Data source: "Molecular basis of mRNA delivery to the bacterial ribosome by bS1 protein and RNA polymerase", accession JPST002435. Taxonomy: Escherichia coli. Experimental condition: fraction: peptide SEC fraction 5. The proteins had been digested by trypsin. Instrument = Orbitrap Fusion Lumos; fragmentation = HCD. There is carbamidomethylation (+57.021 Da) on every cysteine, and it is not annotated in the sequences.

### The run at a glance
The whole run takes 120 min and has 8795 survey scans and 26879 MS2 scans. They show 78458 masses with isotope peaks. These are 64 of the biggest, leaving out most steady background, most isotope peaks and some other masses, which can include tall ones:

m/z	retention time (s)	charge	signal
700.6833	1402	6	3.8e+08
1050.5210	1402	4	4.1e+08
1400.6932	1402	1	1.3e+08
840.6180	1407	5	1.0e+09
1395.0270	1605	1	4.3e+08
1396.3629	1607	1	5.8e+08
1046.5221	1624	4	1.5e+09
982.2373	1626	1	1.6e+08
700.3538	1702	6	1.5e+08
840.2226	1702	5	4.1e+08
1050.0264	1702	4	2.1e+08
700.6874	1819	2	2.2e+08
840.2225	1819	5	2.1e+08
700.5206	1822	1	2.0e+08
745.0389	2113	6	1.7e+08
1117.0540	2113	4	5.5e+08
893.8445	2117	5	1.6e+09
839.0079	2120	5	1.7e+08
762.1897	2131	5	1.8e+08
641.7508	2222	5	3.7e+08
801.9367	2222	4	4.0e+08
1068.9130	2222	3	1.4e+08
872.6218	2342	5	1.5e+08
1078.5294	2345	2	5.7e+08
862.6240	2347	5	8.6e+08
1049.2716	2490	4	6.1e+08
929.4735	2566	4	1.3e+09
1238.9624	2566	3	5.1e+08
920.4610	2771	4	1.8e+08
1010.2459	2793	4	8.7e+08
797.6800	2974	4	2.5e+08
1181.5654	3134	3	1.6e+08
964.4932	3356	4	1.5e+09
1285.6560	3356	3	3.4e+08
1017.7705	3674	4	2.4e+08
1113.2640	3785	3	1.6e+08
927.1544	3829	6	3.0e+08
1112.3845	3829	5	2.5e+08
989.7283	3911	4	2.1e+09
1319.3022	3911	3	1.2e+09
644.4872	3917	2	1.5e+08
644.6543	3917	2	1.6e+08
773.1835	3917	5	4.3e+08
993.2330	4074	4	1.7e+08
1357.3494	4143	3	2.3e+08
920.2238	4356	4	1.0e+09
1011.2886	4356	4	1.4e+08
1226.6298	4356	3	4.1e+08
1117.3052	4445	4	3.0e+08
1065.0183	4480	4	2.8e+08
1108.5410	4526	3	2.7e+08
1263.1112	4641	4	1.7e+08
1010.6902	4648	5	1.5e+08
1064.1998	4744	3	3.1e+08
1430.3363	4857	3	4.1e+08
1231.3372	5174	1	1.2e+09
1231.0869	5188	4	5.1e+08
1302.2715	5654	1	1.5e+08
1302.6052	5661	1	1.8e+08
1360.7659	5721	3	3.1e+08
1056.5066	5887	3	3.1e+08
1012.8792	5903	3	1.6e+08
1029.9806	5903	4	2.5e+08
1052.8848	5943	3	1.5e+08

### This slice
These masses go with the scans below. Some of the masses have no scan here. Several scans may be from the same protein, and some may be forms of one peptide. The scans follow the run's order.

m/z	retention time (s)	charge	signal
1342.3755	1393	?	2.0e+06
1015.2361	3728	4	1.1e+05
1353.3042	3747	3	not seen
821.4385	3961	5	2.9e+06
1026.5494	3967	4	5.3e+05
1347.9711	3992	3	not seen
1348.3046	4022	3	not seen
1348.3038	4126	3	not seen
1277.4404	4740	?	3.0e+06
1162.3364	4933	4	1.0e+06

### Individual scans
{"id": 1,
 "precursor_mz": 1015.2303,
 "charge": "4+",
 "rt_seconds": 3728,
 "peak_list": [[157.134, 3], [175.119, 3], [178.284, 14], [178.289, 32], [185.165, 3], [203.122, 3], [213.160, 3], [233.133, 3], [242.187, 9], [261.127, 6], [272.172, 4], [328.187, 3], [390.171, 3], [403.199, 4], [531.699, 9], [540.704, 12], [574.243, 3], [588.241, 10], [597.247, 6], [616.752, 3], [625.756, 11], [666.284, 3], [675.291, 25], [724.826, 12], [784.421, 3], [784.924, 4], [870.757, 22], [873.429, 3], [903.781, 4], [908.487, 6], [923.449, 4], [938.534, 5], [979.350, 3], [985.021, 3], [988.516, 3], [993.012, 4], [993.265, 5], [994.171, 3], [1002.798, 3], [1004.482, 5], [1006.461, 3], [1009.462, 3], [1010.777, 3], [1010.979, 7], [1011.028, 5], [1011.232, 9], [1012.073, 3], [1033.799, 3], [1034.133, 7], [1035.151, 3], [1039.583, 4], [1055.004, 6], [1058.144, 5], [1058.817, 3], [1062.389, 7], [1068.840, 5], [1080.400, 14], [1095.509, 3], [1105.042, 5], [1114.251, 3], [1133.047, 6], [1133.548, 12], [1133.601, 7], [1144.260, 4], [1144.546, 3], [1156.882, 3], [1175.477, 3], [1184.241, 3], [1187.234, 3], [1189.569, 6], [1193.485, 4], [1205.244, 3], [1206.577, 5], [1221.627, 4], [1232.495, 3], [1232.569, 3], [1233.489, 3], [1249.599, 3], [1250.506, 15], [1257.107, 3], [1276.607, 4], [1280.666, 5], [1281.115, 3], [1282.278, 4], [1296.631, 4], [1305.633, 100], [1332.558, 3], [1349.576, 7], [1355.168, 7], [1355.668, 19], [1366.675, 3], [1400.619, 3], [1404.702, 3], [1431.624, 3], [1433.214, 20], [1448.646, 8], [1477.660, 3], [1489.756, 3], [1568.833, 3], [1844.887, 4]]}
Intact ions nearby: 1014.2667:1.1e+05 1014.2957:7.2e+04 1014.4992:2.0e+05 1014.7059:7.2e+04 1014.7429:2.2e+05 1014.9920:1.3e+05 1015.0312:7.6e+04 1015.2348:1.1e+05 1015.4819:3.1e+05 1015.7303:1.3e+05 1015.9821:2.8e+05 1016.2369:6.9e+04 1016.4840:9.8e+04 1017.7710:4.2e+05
Assignment: M[+15.9949]IEACDENTIGVVPTFGVTYTGNYEFPQPLHDALDK (high, 90%)
What each peak is: 908.487 is y8, 1133.601 is y10, 1280.666 is y11, 1844.887 is y16, 1004.482 is y17++, 1055.004 is y18++, 1133.047 is y20++, 1206.577 is y21++, 1257.107 is y22++, 1305.633 is y23++, 870.757 is y23+++, 1355.168 is y24++, 903.781 is y24+++, 1404.702 is y25++, 1433.214 is y26++, 1489.756 is y27++, 261.127 is b2, 390.171 is b3, 979.350 is b8, 1080.400 is b9, 1193.485 is b10, 1250.506 is b11, 1349.576 is b12, 1448.646 is b13, 1296.631 is y23-H2O++, 1062.389 is b9-H2O, 1175.477 is b10-H2O, 1232.495 is b11-H2O, 1233.489 is b11-NH3, 1332.558 is b12-NH3, 1431.624 is b13-NH3, 233.133 is a2, 1010.979 is prec-NH3++++, 403.199 is internal-PTFG, 1011.232 is prec-NH3++++ iso1, 1133.548 is y20++ iso1, 1355.668 is y24++ iso1

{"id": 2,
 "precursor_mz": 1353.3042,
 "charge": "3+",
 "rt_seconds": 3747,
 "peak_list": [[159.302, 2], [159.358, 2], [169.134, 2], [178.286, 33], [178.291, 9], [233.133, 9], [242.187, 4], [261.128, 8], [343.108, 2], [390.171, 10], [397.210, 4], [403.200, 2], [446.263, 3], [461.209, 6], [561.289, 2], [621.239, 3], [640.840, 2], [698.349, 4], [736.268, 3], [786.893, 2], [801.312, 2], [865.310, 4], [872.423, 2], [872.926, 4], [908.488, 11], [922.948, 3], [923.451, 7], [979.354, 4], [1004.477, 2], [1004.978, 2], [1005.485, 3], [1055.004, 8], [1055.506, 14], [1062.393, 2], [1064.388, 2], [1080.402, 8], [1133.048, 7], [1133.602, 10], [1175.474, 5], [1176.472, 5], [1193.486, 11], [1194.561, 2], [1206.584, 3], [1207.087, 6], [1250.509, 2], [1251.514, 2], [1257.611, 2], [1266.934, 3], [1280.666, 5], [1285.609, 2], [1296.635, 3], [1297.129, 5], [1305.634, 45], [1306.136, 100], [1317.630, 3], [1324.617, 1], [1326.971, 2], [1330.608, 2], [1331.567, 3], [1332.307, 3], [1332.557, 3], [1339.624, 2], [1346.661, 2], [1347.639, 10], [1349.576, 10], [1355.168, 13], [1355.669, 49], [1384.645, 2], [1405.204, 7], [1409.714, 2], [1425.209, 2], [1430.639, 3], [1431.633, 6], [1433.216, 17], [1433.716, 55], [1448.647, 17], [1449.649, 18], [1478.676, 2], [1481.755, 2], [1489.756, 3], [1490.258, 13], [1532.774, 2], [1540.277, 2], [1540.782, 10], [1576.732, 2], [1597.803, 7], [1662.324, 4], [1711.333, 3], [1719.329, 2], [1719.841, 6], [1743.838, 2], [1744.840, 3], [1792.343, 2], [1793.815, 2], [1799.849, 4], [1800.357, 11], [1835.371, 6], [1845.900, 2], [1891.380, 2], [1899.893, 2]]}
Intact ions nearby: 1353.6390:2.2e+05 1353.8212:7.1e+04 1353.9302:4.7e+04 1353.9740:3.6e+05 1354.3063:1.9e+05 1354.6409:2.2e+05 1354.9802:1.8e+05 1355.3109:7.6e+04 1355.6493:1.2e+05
Same neutral mass as scan 1, in a different charge state and at about the same time. Shared peaks include scan 1's y17++, y18++, y20++, y21++, y23++, y24++, y26++ and y27++.
Assignment: M[+15.9949]IEACDENTIGVVPTFGVTYTGNYEFPQPLHDALDK (very high, 99%)
What each peak is: 446.263 is y4, 561.289 is y5, 698.349 is y6, 908.488 is y8, 1133.602 is y10, 1280.666 is y11, 640.840 is y11++, 1409.714 is y12, 786.893 is y13++, 1743.838 is y15, 872.423 is y15++, 922.948 is y16++, 1004.477 is y17++, 1055.004 is y18++, 1133.048 is y20++, 1206.584 is y21++, 1305.634 is y23++, 1355.168 is y24++, 1433.216 is y26++, 1489.756 is y27++, 1540.277 is y28++, 1719.329 is y31++, 261.128 is b2, 390.171 is b3, 461.209 is b4, 621.239 is b5, 736.268 is b6, 865.310 is b7, 979.354 is b8, 1080.402 is b9, 1193.486 is b10, 1250.509 is b11, 1349.576 is b12, 1448.647 is b13, 1793.815 is b16, 1296.635 is y23-H2O++, 1297.129 is y23-NH3++, 1346.661 is y24-NH3++, 397.210 is b4-CH4SO, 801.312 is b7-CH4SO, 1062.393 is b9-H2O, 1175.474 is b10-H2O, 1331.567 is b12-H2O, 1332.557 is b12-NH3, 1384.645 is b13-CH4SO, 1430.639 is b13-H2O, 233.133 is a2, 1347.639 is prec-NH3+++, 403.200 is internal-PTFG, 872.926 is y15++ iso1, 923.451 is y16++ iso1, 1004.978 is y17++ iso1, 1005.485 is y17++ iso2, 1055.506 is y18++ iso1, 1176.472 is b10-H2O iso1, 1207.087 is y21++ iso1, 1251.514 is b11 iso1, 1306.136 is y23++ iso1, 1433.716 is y26++ iso1, 1449.649 is b13 iso1, 1719.841 is y31++ iso1, 1744.840 is y15 iso1

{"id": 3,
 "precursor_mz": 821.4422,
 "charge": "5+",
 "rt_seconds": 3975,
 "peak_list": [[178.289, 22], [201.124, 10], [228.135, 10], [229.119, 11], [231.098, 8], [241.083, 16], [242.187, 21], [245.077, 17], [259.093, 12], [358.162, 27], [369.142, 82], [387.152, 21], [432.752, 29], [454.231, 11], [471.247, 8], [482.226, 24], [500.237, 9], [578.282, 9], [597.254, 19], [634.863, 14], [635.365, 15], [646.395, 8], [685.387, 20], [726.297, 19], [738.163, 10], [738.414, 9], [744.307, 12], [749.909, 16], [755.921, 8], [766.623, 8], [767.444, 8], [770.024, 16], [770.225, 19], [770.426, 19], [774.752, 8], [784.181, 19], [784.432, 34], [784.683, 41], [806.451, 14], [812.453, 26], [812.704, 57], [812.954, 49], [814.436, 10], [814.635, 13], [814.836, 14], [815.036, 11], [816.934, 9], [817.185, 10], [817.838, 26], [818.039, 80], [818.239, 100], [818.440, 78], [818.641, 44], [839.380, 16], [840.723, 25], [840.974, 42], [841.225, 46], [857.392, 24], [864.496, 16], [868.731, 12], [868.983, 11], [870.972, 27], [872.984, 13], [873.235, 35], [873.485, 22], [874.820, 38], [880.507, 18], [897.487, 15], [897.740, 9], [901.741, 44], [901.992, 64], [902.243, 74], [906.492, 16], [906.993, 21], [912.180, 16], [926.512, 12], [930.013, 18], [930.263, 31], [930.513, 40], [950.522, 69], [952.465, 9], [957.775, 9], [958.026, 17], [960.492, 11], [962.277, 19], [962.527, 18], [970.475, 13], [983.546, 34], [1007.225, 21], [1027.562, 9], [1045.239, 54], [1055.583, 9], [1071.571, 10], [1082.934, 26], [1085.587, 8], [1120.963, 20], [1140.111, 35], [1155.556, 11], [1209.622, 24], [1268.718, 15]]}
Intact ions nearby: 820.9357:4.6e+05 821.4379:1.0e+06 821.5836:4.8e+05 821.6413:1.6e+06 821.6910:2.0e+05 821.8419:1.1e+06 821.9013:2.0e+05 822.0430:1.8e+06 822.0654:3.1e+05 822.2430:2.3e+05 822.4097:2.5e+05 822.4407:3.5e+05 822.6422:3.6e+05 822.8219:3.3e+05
Assignment: EEQLDELLNAVDITLKPEQIAELETPYKPHPVVGFK (very high, 99%)
What each peak is: 646.395 is y6, 880.507 is y8, 1268.718 is y11, 634.863 is y11++, 685.387 is y12++, 749.909 is y13++, 806.451 is y14++, 870.972 is y15++, 906.492 is y16++, 1140.111 is y20++, 912.180 is y24+++, 950.522 is y25+++, 983.546 is y26+++, 1007.225 is y27+++, 1045.239 is y28+++, 1082.934 is y29+++, 259.093 is b2, 387.152 is b3, 500.237 is b4, 744.307 is b6, 857.392 is b7, 970.475 is b8, 1155.556 is b10, 897.487 is y16-H2O++, 241.083 is b2-H2O, 369.142 is b3-H2O, 482.226 is b4-H2O, 597.254 is b5-H2O, 726.297 is b6-H2O, 839.380 is b7-H2O, 952.465 is b8-H2O, 231.098 is a2, 817.838 is prec-H2O^5, 818.039 is prec-NH3^5, 358.162 is internal-LDE, 471.247 is internal-LDEL, 635.365 is y11++ iso1, 818.239 is prec-NH3^5 iso1, 818.440 is prec-NH3^5 iso2, 818.641 is prec-NH3^5 iso3, 906.993 is y16++ iso1
Likely also present: DLVVHPGAGNPDGTVLNALLHYYPPIADVPR [z=4] - 229.119 is b2, 767.444 is y7, 864.496 is y8, 960.492 is b10, 1027.562 is y9

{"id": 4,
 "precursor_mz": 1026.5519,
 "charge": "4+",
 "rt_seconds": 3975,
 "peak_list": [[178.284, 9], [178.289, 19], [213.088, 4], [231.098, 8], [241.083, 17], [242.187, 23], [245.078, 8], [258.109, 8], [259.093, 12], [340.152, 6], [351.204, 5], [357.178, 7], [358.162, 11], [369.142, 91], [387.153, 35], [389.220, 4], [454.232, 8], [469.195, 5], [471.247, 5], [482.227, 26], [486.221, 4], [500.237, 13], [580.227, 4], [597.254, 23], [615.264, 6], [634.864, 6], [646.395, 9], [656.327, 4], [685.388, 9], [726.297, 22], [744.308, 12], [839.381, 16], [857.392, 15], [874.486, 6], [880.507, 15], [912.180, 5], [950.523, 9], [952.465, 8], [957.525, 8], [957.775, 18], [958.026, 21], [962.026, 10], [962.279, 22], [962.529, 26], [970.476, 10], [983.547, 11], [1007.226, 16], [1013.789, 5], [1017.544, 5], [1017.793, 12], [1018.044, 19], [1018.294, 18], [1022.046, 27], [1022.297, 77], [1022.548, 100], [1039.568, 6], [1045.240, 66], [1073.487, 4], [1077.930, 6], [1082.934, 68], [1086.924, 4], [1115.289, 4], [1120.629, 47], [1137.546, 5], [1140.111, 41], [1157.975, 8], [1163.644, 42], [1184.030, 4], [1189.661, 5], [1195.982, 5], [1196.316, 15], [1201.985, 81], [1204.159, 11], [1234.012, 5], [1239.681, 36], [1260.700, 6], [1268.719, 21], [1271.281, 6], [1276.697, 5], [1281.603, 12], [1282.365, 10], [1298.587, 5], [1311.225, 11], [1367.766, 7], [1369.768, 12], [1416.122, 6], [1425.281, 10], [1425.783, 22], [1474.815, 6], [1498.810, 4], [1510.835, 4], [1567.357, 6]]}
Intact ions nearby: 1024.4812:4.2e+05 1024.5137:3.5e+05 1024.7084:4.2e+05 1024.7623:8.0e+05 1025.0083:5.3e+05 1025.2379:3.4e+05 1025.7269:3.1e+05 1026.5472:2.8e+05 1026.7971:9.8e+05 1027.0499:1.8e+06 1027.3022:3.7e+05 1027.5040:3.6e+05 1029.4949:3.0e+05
Same neutral mass as scan 3, in a different charge state and at about the same time. Recurring here: that scan's y12++, y20++, y24+++, y25+++, y26+++, y27+++, y28+++ and y29+++.
Assignment: EEQLDELLNAVDITLKPEQIAELETPYKPHPVVGFK (very high, 99%)
What each peak is: 351.204 is y3, 646.395 is y6, 880.507 is y8, 1268.719 is y11, 634.864 is y11++, 1369.768 is y12, 685.388 is y12++, 1498.810 is y13, 1140.111 is y20++, 1204.159 is y21++, 1260.700 is y22++, 1311.225 is y23++, 874.486 is y23+++, 1367.766 is y24++, 912.180 is y24+++, 1425.281 is y25++, 950.523 is y25+++, 1474.815 is y26++, 983.547 is y26+++, 1007.226 is y27+++, 1567.357 is y28++, 1045.240 is y28+++, 1082.934 is y29+++, 1120.629 is y30+++, 1163.644 is y31+++, 1201.985 is y32+++, 1239.681 is y33+++, 1282.365 is y34+++, 962.026 is y34++++, 259.093 is b2, 387.153 is b3, 500.237 is b4, 615.264 is b5, 744.308 is b6, 857.392 is b7, 970.476 is b8, 241.083 is b2-H2O, 369.142 is b3-H2O, 482.227 is b4-H2O, 597.254 is b5-H2O, 726.297 is b6-H2O, 839.381 is b7-H2O, 952.465 is b8-H2O, 1137.546 is b10-H2O, 231.098 is a2, 1022.046 is prec-H2O++++, 1022.297 is prec-NH3++++, 242.187 is internal-LK, 245.078 is internal-DE, 258.109 is internal-EQ, 340.152 is internal-LDE-H2O, 357.178 is internal-QLD, 358.162 is internal-LDE, 389.220 is internal-PYK, 471.247 is internal-LDEL, 486.221 is internal-EQLD, 962.279 is y34++++ iso1, 962.529 is y34++++ iso2, 1022.548 is prec-NH3++++ iso1, 1425.783 is y25++ iso1

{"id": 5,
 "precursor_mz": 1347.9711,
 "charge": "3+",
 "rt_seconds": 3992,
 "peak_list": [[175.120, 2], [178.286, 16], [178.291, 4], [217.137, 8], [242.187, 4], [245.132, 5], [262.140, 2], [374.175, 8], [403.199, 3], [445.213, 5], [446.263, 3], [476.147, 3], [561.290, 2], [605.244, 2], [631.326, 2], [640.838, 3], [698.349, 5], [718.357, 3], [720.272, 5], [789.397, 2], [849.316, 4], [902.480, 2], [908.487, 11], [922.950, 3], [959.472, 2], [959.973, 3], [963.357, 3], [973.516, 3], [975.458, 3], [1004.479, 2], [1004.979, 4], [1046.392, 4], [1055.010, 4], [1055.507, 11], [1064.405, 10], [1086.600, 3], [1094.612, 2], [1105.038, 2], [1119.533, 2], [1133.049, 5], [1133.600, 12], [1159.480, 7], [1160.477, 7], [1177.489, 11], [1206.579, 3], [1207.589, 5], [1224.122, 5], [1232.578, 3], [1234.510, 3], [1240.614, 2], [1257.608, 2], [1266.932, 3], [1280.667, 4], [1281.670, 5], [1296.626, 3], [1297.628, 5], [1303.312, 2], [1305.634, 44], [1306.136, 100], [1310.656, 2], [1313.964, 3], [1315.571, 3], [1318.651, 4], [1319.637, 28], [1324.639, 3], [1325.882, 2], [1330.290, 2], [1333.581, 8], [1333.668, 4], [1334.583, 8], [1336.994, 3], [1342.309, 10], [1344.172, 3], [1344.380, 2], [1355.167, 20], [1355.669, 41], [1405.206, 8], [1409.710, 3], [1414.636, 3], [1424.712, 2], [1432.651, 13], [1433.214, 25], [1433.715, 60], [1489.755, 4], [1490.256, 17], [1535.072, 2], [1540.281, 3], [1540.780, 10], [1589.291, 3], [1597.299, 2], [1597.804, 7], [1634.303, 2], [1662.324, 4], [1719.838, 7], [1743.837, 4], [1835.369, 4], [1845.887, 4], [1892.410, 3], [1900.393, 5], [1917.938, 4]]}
Relative to scan 2, this peptide measures about 16.00 Da lighter. The peaks in common include scan 2's y18++, y20++, y21++, y23++, y24++, y26++, y27++ and y28++. Moved by the same mass: that scan's b2 to 245.132, b3 to 374.175, b4 to 445.213, b5 to 605.244, b6 to 720.272.
Assignment: MIEACDENTIGVVPTFGVTYTGNYEFPQPLHDALDK (very high, 99%)
What each peak is: 262.140 is y2, 446.263 is y4, 561.290 is y5, 698.349 is y6, 908.487 is y8, 1133.600 is y10, 1280.667 is y11, 640.838 is y11++, 1409.710 is y12, 1743.837 is y15, 922.950 is y16++, 1004.479 is y17++, 1055.010 is y18++, 1133.049 is y20++, 1206.579 is y21++, 1305.634 is y23++, 1355.167 is y24++, 1433.214 is y26++, 1489.755 is y27++, 1540.281 is y28++, 1597.299 is y29++, 245.132 is b2, 374.175 is b3, 445.213 is b4, 605.244 is b5, 720.272 is b6, 849.316 is b7, 963.357 is b8, 1064.405 is b9, 1177.489 is b10, 1234.510 is b11, 1333.581 is b12, 1432.651 is b13, 1296.626 is y23-H2O++, 1424.712 is y26-NH3++, 1046.392 is b9-H2O, 1159.480 is b10-H2O, 1315.571 is b12-H2O, 1414.636 is b13-H2O, 217.137 is a2, 403.199 is internal-PTFG, 476.147 is internal-EACD, 1004.979 is y17++ iso1, 1055.507 is y18++ iso1, 1160.477 is b10-H2O iso1, 1281.670 is y11 iso1, 1306.136 is y23++ iso1, 1334.583 is b12 iso1, 1355.669 is y24++ iso1, 1433.715 is y26++ iso1, 1597.804 is y29++ iso1

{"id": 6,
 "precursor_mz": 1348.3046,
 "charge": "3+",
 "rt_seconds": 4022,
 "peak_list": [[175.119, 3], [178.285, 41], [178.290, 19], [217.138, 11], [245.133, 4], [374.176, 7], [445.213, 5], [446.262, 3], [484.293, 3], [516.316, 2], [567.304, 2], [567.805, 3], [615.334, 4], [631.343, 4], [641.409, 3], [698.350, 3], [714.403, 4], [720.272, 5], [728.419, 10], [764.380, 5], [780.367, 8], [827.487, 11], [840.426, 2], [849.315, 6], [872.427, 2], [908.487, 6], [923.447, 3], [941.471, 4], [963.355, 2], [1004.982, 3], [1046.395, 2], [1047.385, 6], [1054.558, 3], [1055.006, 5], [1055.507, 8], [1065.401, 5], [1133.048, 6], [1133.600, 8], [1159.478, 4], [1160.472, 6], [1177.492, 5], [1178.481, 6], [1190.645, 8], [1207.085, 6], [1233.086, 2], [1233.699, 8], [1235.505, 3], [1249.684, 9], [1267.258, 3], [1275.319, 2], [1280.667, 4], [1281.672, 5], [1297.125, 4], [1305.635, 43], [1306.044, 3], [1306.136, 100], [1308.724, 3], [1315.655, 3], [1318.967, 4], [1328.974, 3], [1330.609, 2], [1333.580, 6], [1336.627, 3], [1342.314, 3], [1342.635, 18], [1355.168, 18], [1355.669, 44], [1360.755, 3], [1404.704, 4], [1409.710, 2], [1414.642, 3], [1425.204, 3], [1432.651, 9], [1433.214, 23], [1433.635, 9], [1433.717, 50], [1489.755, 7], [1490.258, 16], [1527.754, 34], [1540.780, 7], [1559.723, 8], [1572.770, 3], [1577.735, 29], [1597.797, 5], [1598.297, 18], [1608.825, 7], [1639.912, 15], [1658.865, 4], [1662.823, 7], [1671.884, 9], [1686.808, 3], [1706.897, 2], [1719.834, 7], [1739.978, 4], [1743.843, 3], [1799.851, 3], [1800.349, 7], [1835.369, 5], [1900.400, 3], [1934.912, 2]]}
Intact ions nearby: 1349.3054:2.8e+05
Assignment: not identified

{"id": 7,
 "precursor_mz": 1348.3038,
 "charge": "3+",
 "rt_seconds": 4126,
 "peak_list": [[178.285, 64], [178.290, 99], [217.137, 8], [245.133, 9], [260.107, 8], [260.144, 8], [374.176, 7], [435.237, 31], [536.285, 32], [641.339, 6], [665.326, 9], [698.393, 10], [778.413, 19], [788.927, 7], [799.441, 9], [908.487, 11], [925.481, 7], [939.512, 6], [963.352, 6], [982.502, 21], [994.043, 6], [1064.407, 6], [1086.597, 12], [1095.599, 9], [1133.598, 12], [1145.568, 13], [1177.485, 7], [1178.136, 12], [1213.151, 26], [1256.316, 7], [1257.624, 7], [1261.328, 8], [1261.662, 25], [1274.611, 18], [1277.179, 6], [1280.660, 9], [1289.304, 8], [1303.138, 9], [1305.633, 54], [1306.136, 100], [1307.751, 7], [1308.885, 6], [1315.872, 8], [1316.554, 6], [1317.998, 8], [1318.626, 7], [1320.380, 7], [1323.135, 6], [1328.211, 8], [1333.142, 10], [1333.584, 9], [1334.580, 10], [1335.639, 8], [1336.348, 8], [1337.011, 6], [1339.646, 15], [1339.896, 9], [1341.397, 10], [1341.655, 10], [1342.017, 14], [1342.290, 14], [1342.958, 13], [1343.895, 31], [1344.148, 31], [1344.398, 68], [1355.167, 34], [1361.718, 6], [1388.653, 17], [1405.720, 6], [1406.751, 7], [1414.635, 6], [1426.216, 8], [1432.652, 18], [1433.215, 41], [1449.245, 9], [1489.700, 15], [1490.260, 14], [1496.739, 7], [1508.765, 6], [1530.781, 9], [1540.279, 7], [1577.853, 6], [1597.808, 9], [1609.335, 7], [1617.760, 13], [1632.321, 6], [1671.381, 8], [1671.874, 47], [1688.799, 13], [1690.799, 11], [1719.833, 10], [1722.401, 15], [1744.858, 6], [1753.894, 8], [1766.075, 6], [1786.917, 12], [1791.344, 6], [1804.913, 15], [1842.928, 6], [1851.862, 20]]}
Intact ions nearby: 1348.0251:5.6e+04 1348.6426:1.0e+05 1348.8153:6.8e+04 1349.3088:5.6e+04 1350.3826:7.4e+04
Assignment: MIEACDENTIGVVPTFGVTYTGNYEFPQPLHDALDK at M+1 (high, 90%)
What each peak is: 908.487 is y8, 1133.598 is y10, 1280.660 is y11, 1305.633 is y23++, 1355.167 is y24++, 1433.215 is y26++, 1540.279 is y28++, 245.133 is b2, 374.176 is b3, 963.352 is b8, 1064.407 is b9, 1177.485 is b10, 1333.584 is b12, 1432.652 is b13, 1316.554 is b12-NH3, 1414.635 is b13-H2O, 217.137 is a2, 1342.290 is prec-NH3+++, 1306.136 is y23++ iso1, 1334.580 is b12 iso1

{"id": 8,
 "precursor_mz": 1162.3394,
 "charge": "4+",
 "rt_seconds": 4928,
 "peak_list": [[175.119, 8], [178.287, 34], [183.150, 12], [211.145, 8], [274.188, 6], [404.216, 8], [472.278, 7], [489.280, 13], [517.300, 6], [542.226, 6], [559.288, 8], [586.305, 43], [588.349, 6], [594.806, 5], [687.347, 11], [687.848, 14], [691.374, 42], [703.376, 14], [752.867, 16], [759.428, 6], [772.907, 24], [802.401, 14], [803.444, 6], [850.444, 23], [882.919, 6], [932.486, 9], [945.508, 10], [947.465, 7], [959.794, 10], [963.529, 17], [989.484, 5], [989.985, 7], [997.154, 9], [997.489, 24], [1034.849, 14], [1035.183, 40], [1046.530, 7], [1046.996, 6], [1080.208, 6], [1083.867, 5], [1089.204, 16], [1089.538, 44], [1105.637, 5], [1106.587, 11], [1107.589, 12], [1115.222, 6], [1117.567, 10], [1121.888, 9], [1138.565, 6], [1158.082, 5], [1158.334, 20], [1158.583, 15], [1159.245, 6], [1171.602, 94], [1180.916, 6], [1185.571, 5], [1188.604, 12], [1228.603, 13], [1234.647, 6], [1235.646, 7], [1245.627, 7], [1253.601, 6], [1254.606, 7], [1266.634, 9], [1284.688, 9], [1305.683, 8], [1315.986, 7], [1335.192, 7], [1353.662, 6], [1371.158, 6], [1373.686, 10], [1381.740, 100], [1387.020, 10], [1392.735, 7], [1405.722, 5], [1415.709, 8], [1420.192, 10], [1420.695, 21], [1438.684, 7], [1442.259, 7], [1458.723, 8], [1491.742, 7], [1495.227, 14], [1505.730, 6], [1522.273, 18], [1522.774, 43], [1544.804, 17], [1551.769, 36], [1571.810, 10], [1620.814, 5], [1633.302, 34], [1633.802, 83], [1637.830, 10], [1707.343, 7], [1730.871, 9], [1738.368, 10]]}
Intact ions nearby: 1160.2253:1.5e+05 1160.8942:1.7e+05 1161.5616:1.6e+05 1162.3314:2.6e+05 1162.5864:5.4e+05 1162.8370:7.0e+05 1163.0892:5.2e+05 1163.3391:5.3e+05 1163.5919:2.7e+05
Assignment: YREQLLENAAGQMVCTIDIYHPCLLLYPLPEWEIIEQK (very high, 99%)
What each peak is: 404.216 is y3, 517.300 is y4, 759.428 is y6, 945.508 is y7, 1171.602 is y9, 586.305 is y9++, 1284.688 is y10, 1381.740 is y11, 691.374 is y11++, 1544.804 is y12, 772.907 is y12++, 1335.192 is y21++, 1442.259 is y23++, 1522.273 is y24++, 1571.810 is y25++, 803.444 is b6, 932.486 is b7, 1046.530 is b8, 1117.567 is b9, 559.288 is b9++, 1188.604 is b10, 594.806 is b10++, 1245.627 is b11, 1373.686 is b12, 687.347 is b12++, 752.867 is b13++, 802.401 is b14++, 989.484 is b17++, 1046.996 is b18++, 1253.601 is b21++, 1438.684 is b24++, 1495.227 is b25++, 997.154 is b25+++, 1551.769 is b26++, 1034.849 is b26+++, 1633.302 is b27++, 1089.204 is b27+++, 1738.368 is b29++, 1159.245 is b29+++, 1228.603 is b11-NH3, 1158.082 is prec-NH3++++, 183.150 is internal-PL-CO, 211.145 is internal-PL, 542.226 is internal-PEWE, 687.848 is b12++ iso1, 989.985 is b17++ iso1, 997.489 is b25+++ iso1, 1035.183 is b26+++ iso1, 1089.538 is b27+++ iso1, 1158.334 is prec-NH3++++ iso1, 1158.583 is prec-NH3++++ iso2, 1522.774 is y24++ iso1, 1633.802 is b27++ iso1

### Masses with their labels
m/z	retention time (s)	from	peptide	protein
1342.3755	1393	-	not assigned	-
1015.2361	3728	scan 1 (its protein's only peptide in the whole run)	M[+15.9949]IEACDENTIGVVPTFGVTYTGNYEFPQPLHDALDK	gadA (or a close relative) (rests on one peptide)
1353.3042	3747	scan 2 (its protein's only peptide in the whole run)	M[+15.9949]IEACDENTIGVVPTFGVTYTGNYEFPQPLHDALDK	gadA (or a close relative) (rests on one peptide)
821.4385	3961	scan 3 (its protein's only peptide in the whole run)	EEQLDELLNAVDITLKPEQIAELETPYKPHPVVGFK	yajO (rests on one peptide)
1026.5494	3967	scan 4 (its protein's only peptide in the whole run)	EEQLDELLNAVDITLKPEQIAELETPYKPHPVVGFK	yajO (rests on one peptide)
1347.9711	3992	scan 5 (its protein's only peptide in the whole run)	MIEACDENTIGVVPTFGVTYTGNYEFPQPLHDALDK	gadA (or a close relative) (rests on one peptide)
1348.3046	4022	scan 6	not assigned	-
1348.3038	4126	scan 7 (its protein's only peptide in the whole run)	MIEACDENTIGVVPTFGVTYTGNYEFPQPLHDALDK at M+1	gadA (or a close relative) (rests on one peptide)
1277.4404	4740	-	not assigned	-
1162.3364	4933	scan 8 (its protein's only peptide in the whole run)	YREQLLENAAGQMVCTIDIYHPCLLLYPLPEWEIIEQK	mraZ (rests on one peptide)